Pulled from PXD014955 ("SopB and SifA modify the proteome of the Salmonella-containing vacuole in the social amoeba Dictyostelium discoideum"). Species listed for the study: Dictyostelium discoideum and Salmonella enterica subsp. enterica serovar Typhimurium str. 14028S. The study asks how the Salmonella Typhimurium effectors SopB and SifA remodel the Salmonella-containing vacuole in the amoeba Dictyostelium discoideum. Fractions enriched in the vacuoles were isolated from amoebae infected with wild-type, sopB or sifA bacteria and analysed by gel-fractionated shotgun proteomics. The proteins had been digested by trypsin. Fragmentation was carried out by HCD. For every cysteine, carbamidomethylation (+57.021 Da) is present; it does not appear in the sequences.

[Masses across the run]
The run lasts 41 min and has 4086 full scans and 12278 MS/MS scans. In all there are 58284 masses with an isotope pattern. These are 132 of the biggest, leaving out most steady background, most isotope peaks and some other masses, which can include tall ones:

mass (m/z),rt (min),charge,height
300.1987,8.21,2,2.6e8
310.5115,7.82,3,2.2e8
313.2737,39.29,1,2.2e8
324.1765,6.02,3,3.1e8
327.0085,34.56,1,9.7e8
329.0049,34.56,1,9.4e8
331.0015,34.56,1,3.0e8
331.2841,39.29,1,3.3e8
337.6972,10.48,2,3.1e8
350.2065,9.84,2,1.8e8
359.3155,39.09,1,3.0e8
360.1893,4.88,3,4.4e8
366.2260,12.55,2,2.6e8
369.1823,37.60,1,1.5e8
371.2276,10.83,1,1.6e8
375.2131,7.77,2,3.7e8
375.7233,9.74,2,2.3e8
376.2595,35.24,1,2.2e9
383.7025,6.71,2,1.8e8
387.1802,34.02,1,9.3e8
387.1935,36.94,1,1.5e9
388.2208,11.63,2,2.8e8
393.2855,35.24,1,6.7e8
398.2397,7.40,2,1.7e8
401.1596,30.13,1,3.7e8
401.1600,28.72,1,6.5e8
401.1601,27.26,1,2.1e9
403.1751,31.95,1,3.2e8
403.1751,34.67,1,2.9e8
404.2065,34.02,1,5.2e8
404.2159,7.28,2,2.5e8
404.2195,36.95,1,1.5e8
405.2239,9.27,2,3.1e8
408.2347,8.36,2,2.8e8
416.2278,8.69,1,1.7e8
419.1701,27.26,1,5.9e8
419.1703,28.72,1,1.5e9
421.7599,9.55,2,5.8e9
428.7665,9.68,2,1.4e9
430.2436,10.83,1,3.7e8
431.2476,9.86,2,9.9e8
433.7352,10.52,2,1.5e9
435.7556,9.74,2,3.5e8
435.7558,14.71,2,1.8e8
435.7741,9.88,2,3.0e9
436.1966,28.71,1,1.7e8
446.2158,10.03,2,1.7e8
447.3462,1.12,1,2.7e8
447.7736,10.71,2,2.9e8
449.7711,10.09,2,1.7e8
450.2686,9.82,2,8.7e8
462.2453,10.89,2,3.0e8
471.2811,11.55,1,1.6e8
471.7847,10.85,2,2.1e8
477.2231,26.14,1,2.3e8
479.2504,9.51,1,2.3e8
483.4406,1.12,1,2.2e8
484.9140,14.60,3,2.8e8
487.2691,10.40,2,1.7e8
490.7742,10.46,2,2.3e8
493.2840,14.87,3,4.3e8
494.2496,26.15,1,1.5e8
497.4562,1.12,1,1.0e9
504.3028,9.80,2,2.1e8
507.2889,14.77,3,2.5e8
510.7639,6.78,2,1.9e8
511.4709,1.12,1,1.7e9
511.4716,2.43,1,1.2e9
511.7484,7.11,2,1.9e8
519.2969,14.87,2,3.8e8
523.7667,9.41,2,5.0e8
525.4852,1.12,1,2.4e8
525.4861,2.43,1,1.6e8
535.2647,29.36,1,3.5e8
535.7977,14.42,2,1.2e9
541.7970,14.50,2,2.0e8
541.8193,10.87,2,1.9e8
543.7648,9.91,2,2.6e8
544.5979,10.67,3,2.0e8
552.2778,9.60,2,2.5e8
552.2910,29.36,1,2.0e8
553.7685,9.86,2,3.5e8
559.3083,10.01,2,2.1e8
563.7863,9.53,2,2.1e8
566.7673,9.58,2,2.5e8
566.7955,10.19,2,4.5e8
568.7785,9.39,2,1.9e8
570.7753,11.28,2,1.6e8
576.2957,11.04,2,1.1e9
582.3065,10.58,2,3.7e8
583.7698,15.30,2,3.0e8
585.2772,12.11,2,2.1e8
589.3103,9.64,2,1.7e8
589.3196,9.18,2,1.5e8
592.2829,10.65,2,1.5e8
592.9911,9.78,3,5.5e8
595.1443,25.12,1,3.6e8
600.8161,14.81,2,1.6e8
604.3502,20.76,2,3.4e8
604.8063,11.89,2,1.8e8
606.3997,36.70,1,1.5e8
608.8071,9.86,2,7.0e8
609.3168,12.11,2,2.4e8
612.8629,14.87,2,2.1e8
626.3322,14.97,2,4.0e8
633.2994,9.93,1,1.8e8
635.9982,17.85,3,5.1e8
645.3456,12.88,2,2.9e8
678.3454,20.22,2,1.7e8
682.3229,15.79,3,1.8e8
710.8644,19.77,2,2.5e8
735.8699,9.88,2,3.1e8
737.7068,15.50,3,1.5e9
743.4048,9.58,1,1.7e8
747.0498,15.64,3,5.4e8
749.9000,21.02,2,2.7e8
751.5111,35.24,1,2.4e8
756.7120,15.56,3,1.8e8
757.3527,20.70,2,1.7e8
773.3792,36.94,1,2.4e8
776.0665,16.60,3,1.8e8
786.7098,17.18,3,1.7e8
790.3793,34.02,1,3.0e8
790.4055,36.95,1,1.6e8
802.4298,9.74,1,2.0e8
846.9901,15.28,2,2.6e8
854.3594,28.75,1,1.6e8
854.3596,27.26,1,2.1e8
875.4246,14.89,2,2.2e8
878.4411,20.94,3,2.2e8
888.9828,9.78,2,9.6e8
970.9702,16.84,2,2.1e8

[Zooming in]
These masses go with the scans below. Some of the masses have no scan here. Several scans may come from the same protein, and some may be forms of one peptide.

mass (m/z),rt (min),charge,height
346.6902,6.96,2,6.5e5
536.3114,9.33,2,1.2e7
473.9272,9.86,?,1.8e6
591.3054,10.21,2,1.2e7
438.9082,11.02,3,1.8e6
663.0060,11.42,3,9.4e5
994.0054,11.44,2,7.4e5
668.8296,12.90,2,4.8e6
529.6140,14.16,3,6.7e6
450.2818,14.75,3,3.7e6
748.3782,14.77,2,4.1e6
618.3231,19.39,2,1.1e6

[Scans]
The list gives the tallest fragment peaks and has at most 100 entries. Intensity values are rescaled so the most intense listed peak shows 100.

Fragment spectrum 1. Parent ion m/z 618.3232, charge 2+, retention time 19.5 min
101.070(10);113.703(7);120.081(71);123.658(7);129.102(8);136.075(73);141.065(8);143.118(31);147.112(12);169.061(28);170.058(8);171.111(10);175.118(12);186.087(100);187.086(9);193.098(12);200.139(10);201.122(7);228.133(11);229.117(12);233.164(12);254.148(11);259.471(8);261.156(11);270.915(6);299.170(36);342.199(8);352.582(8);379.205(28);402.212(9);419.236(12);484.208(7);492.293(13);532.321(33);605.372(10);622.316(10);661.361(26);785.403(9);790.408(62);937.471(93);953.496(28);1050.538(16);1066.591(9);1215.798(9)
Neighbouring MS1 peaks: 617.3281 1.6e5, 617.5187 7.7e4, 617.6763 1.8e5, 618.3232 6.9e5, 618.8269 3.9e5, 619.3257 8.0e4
Sequence: ANLFEELPFR
Conf.: secure
Peak identities:
120.081	imm(F)
169.061	b2-NH3+
175.118	y1+
186.087	b2+
200.139	internal NL-CO
228.133	internal NL
299.170	b3+
402.212	y3-NH3+
419.236	y3+
532.321	y4+
661.361	y5+
790.408	y6+
937.471	y7+

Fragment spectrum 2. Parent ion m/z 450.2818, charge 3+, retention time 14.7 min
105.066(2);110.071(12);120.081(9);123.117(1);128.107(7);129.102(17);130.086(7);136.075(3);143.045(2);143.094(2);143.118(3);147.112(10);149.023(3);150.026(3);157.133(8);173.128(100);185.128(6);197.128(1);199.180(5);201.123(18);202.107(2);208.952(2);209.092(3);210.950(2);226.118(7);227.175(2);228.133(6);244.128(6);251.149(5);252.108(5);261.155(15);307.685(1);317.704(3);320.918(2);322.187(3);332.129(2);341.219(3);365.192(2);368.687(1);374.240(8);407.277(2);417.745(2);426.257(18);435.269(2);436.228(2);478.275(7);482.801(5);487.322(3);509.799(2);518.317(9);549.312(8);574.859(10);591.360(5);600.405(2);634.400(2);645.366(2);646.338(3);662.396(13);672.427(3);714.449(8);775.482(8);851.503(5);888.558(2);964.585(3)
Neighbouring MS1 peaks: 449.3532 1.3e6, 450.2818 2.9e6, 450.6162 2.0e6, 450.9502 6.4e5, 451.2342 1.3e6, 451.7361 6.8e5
Sequence: SIIALHNLIINK
Conf.: secure
Peak identities:
110.071	imm(H)
129.102	y1-H2O+
130.086	y1-NH3+
147.112	y1+
157.133	internal IA-CO
173.128	a2+
185.128	internal IA
199.180	internal II-CO
201.123	b2+
227.175	internal II
228.133	internal NL
244.128	y2-NH3+
251.149	internal LH
252.108	internal HN
261.155	y2+
322.187	internal ALH
341.219	internal NLI
365.192	internal LHN
374.240	y3+
417.745	y7-NH3++
426.257	y7++
435.269	internal IALH
436.228	internal ALHN
478.275	internal LHNL
482.801	y8++
487.322	y4+
509.799	y9-NH3++
518.317	y9++
574.859	y10++
600.405	y5+
714.449	y6+
851.503	y7+
964.585	y8+

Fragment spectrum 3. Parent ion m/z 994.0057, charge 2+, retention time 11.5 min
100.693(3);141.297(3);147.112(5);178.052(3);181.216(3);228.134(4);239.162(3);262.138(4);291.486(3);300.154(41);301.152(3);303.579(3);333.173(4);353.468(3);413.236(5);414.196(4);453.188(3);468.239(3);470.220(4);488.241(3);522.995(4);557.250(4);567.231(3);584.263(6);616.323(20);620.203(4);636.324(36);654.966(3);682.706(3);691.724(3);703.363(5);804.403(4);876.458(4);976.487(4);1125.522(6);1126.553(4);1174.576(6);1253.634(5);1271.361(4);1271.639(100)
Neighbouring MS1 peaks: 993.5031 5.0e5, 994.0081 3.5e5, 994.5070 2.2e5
Sequence: ADIINSTPPTTATSPSVADK isolated at M+1
Conf.: secure
Peak identities:
147.112	y1+
228.134	internal IN
262.138	y2+
300.154	b3+
333.173	y3+
413.236	b4+
468.239	internal PPTTA
470.220	internal PSVAD
616.323	y6+
636.324	y13++
703.363	y7+
804.403	y8+
976.487	y10+
1174.576	y12+
1253.634	y13-H2O+
1271.639	y13+

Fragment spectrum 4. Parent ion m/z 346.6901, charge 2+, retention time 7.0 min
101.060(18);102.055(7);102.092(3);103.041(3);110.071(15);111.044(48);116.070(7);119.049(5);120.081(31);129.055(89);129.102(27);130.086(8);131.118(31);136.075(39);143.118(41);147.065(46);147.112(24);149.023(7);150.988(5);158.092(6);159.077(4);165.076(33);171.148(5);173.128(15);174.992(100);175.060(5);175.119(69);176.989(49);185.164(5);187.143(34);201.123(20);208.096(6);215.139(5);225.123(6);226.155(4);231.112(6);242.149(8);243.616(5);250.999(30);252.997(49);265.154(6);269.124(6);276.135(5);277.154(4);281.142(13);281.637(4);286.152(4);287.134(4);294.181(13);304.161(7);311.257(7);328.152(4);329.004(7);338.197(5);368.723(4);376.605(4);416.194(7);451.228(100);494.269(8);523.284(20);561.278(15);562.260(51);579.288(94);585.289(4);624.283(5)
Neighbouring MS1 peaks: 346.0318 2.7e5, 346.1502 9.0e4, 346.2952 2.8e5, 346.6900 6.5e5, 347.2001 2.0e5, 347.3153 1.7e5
Sequence: no confident match

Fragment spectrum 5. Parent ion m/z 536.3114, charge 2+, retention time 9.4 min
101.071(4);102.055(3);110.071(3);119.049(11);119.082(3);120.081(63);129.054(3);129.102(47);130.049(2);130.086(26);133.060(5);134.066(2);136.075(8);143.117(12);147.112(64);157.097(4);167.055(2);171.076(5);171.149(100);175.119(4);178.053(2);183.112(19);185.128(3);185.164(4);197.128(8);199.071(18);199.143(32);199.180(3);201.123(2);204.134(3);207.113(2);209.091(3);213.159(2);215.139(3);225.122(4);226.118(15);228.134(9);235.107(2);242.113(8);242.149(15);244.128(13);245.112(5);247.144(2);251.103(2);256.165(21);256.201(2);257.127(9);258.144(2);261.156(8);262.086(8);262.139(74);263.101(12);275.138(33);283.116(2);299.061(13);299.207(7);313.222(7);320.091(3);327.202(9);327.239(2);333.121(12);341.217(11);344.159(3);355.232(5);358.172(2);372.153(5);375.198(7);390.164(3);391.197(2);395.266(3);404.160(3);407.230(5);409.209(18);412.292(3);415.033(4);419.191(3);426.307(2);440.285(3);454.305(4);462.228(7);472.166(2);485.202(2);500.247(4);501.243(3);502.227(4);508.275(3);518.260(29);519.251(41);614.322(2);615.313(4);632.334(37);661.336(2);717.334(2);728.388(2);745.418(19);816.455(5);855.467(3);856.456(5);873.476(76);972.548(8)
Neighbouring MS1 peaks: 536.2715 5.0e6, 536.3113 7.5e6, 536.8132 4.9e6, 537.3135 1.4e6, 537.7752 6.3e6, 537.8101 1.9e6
Sequence: VVGALLGSNNK
Conf.: secure
Peak identities:
129.102	y1-H2O+
130.086	y1-NH3+
147.112	y1+
157.097	internal VG
171.149	a2+
185.128	internal AL
199.143	b2+
228.134	internal VGA
242.149	internal GAL
244.128	y2-NH3+
256.165	b3+
258.144	internal LGS
261.156	y2+
299.207	a4+
327.202	b4+
341.217	internal VGAL
355.232	internal GALL
358.172	y3-NH3+
375.198	y3+
412.292	a5+
440.285	b5+
462.228	y4+
501.243	y5-H2O+
502.227	y5-NH3+
519.251	y5+
614.322	y6-H2O+
615.313	y6-NH3+
632.334	y6+
728.388	y7-NH3+
745.418	y7+
816.455	y8+
855.467	y9-H2O+
856.456	y9-NH3+
873.476	y9+
972.548	y10+

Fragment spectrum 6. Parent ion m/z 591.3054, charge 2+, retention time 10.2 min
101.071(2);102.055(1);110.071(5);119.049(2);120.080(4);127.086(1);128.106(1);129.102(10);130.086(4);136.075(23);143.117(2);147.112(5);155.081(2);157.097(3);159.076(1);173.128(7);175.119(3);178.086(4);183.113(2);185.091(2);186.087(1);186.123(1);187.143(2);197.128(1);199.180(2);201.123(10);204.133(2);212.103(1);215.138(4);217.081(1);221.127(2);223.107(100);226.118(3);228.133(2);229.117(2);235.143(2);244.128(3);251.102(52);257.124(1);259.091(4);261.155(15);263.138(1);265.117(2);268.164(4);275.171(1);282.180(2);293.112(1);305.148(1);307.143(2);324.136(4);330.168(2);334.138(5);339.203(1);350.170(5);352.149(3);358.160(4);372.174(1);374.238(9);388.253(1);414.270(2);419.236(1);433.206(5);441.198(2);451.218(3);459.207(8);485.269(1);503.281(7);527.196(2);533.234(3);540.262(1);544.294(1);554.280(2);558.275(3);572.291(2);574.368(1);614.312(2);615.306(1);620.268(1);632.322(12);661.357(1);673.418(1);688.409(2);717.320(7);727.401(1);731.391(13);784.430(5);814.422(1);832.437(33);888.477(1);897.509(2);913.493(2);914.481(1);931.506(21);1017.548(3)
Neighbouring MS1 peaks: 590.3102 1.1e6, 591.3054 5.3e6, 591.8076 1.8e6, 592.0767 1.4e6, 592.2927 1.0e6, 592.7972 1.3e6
Sequence: SYVTVEEINK
Conf.: secure
Peak identities:
102.055	imm(E)
129.102	y1-H2O+
130.086	y1-NH3+
136.075	imm(Y)
147.112	y1+
173.128	internal VT-CO
183.113	internal VT-H2O
201.123	internal VT
223.107	a2+
228.133	internal IN
229.117	internal VE
235.143	internal YV-CO
244.128	y2-NH3+
251.102	b2+
259.091	internal EE
261.155	y2+
263.138	internal YV
350.170	b3+
358.160	internal VEE
372.174	internal EEI
374.238	y3+
433.206	b4-H2O+
451.218	b4+
459.207	internal TVEE
485.269	y4-H2O+
503.281	y4+
614.312	y5-H2O+
632.322	y5+
731.391	y6+
814.422	y7-H2O+
832.437	y7+
913.493	y8-H2O+
914.481	y8-NH3+
931.506	y8+

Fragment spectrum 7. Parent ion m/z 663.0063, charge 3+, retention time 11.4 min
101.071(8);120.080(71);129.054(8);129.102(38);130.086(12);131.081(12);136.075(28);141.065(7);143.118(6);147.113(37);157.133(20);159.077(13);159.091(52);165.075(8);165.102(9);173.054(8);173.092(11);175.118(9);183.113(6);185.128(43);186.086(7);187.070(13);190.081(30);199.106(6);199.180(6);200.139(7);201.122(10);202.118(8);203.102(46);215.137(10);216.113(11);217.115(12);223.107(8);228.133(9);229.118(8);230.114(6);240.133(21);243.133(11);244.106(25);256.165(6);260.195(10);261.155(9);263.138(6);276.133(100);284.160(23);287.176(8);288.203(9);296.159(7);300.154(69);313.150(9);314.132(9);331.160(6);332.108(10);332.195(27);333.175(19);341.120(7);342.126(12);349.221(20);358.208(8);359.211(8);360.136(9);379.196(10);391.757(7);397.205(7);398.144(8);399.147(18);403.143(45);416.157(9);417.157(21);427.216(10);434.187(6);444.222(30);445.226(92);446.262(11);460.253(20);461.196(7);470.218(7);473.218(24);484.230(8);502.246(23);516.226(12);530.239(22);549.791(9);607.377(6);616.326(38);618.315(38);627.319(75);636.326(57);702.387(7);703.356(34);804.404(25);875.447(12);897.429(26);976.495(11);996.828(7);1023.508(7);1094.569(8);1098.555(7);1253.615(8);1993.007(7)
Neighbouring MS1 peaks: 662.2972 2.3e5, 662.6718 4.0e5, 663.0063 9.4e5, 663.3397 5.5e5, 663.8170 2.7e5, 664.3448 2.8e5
Sequence: ADIINSTPPTTATSPSVADK isolated at M+1
Conf.: secure
Peak identities:
129.102	y1-H2O+
130.086	y1-NH3+
147.113	y1+
159.077	a2+
187.070	b2+
284.160	internal PSV
296.159	internal TPP
300.154	b3+
333.175	y3+
397.205	internal TPPT
502.246	y5-NH3+
616.326	y6+
627.319	y13-H2O++
636.326	y13++
703.356	y7+
804.404	y8+
875.447	y9+
976.495	y10+
1253.615	y13-H2O+

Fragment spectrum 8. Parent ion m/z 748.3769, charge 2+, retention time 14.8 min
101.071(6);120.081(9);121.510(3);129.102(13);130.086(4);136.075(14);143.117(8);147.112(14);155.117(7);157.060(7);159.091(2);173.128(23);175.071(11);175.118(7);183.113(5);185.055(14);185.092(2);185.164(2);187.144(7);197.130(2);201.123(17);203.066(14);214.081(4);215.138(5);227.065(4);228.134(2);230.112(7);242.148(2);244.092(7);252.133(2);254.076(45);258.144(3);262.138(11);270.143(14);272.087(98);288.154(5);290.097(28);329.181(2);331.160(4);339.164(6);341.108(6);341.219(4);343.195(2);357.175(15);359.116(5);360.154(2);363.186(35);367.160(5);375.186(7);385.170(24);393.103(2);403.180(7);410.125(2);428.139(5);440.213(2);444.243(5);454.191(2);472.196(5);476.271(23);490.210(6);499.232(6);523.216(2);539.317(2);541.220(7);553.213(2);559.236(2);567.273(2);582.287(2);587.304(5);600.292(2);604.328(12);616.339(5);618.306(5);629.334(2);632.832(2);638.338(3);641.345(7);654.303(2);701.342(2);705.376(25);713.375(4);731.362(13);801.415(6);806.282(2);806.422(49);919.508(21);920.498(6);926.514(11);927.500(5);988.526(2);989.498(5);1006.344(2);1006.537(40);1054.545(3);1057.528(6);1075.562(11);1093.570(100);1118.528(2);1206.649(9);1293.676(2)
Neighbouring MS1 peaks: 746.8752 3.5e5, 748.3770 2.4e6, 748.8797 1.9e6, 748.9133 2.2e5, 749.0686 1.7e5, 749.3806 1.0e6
Sequence: DSSISSLTTQITDK
Conf.: secure
Peak identities:
101.071	imm(Q)
129.102	y1-H2O+
130.086	y1-NH3+
147.112	y1+
173.128	internal SI-CO
175.071	a2+
183.113	internal SI-H2O
185.055	b2-H2O+
187.144	internal LT-CO
197.130	internal LT-H2O
201.123	internal SI
203.066	b2+
215.138	internal LT
230.112	internal TQ
242.148	internal QI
262.138	y2+
270.143	internal SSI-H2O
272.087	b3-H2O+
288.154	internal SSI
290.097	b3+
331.160	internal TTQ
343.195	internal TQI
363.186	y3+
375.186	a4+
385.170	b4-H2O+
403.180	b4+
444.243	internal LTTQ
476.271	y4+
490.210	b5+
559.236	b6-H2O+
587.304	y5-NH3+
604.328	y5+
638.338	y12-H2O++
705.376	y6+
806.422	y7+
919.508	y8+
988.526	y9-H2O+
1006.537	y9+
1075.562	y10-H2O+
1093.570	y10+
1206.649	y11+
1293.676	y12+

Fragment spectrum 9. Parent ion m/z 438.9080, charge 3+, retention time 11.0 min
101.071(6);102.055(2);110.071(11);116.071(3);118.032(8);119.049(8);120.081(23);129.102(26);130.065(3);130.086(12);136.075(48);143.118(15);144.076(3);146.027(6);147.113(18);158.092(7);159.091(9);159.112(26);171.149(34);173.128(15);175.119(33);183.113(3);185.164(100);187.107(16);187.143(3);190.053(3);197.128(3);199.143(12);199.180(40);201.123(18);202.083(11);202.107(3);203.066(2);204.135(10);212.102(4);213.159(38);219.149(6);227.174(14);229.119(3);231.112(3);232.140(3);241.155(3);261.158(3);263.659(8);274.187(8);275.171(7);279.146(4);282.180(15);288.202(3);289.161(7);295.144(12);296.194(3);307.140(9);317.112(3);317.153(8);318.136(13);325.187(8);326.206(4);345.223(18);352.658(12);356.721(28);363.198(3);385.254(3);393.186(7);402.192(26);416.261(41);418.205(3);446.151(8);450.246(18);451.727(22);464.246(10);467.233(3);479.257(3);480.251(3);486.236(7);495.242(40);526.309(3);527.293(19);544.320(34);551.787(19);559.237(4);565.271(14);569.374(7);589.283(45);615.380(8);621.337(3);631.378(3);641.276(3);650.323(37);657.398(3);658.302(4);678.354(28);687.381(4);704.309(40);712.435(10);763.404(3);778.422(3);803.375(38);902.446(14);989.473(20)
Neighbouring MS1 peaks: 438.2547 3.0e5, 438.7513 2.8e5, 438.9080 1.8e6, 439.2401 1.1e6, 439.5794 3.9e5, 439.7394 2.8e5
Sequence: VLLSVVDHYNR
Conf.: secure
Peak identities:
110.071	imm(H)
136.075	imm(Y)
158.092	y1-NH3+
159.112	internal SV-CO
171.149	internal VV-CO
173.128	internal LS-CO
175.119	y1+
183.113	internal LS-H2O
185.164	a2+
187.107	internal SV
199.143	internal VV
199.180	internal LL-CO
201.123	internal LS
213.159	b2+
227.174	internal LL
289.161	y2+
295.144	y4++
352.658	y5++
393.186	y6-H2O++
402.192	y6++
451.727	y7++
486.236	y8-H2O++
495.242	y8++
551.787	y9++
589.283	y4+
704.309	y5+
803.375	y6+
902.446	y7+
989.473	y8+

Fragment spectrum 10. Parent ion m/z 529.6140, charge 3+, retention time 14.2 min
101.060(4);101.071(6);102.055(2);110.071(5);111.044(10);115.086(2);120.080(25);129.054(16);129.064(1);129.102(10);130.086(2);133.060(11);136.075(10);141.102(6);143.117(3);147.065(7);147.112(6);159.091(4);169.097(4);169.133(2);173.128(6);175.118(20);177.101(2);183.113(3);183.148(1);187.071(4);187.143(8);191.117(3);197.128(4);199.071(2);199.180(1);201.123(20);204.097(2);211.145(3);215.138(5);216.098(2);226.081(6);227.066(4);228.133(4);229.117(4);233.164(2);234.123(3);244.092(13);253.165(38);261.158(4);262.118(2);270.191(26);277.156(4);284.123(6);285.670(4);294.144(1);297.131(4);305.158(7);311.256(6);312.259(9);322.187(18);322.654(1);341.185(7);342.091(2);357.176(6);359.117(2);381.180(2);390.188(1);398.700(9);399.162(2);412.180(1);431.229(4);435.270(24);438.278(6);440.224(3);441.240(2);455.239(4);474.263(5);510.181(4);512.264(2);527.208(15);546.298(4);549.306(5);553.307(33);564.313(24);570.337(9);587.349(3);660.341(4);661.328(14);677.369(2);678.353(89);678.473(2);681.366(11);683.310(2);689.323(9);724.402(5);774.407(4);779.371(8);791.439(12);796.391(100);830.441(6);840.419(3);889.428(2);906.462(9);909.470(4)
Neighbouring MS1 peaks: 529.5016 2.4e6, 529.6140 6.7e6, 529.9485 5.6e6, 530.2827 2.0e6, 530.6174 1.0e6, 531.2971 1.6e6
Sequence: IRPADQDINELFR
Conf.: secure
Peak identities:
101.071	imm(Q)
102.055	imm(E)
120.080	imm(F)
141.102	internal PA-CO
169.097	internal PA
175.118	y1+
187.071	internal AD
201.123	internal DI-CO
216.098	internal DQ-CO
228.133	internal IN
229.117	internal DI
233.164	internal LF-CO
244.092	internal DQ
253.165	b2-NH3+
261.158	internal LF
270.191	b2+
277.156	b5++
284.123	internal PAD
305.158	y2-NH3+
322.187	y2+
341.185	b6++
357.176	internal QDI
359.117	internal DQD
390.188	b7-NH3++
398.700	b7++
412.180	internal PADQ
435.270	y3+
438.278	b4+
440.224	internal RPAD
455.239	b8++
512.264	b9++
527.208	internal PADQD
546.298	y4-H2O+
553.307	b5+
564.313	y4+
660.341	y5-H2O+
661.328	y5-NH3+
678.353	y5+
681.366	b6+
774.407	y6-NH3+
779.371	b7-NH3+
791.439	y6+
796.391	b7+
906.462	y7+
909.470	b8+

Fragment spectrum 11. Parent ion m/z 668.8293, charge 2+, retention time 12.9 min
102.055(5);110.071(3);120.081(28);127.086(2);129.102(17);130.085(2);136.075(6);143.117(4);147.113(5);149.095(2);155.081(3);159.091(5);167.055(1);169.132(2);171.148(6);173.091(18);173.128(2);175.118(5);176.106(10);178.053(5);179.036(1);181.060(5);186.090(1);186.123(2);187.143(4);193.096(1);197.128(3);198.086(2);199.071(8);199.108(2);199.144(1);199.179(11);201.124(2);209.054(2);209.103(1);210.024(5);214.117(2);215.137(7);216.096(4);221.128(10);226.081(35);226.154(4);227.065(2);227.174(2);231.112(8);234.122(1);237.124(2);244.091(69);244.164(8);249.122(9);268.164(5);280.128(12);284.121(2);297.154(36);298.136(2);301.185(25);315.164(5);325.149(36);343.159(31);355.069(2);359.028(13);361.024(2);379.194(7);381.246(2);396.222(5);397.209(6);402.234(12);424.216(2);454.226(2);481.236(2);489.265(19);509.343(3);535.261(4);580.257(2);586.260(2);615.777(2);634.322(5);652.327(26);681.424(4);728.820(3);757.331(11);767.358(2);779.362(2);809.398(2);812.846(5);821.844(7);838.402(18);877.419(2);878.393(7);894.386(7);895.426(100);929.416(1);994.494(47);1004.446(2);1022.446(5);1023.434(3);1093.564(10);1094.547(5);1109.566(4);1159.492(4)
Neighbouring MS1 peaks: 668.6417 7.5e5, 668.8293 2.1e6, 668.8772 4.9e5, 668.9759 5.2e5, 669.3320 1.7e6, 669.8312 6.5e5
Sequence: ENVVGWYSTGPK
Conf.: secure
Peak identities:
102.055	a1+
127.086	internal GP-CO
129.102	y1-H2O+
130.085	y1-NH3+
136.075	imm(Y)
147.113	y1+
155.081	internal GP
159.091	imm(W)
171.148	internal VV-CO
186.123	internal NV-CO
199.144	internal VV
214.117	internal NV
216.096	a2+
226.081	b2-H2O+
226.154	y2-H2O+
227.065	b2-NH3+
244.091	b2+
244.164	y2+
301.185	y3+
315.164	a3+
325.149	b3-H2O+
343.159	b3+
402.234	y4+
424.216	b4-H2O+
481.236	b5-H2O+
489.265	y5+
634.322	y6-H2O+
652.327	y6+
838.402	y7+
877.419	y8-H2O+
878.393	y8-NH3+
895.426	y8+
994.494	y9+
1093.564	y10+

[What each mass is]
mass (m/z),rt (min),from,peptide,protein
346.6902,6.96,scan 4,unknown,-
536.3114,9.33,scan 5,VVGALLGSNNK,psmD7
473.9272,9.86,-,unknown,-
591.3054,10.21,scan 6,SYVTVEEINK,psmD7
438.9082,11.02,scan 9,VLLSVVDHYNR,psmD7
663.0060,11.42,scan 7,ADIINSTPPTTATSPSVADK isolated at M+1,psmD7
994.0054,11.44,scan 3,ADIINSTPPTTATSPSVADK isolated at M+1,psmD7
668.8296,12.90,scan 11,ENVVGWYSTGPK,psmD7
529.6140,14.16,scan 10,IRPADQDINELFR,psmD7
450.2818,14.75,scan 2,SIIALHNLIINK,psmD7
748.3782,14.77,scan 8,DSSISSLTTQITDK,psmD7
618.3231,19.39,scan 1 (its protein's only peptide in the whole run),ANLFEELPFR,Ras guanine nucleotide exchange factor glfB-like C-terminal domain-containing protein (Q54RP4) (rests on one peptide)

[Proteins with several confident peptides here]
- Scans 2, 3, 5, 6, 7, 8, 9, 10 and 11: 8 peptides of 26S proteasome non-ATPase regulatory subunit 7 (psmD7, Q54WI8). These scans cover residues 14-24, 33-43, 87-111, 135-144, 179-192, 266-277 and 287-306 of its 325 residues.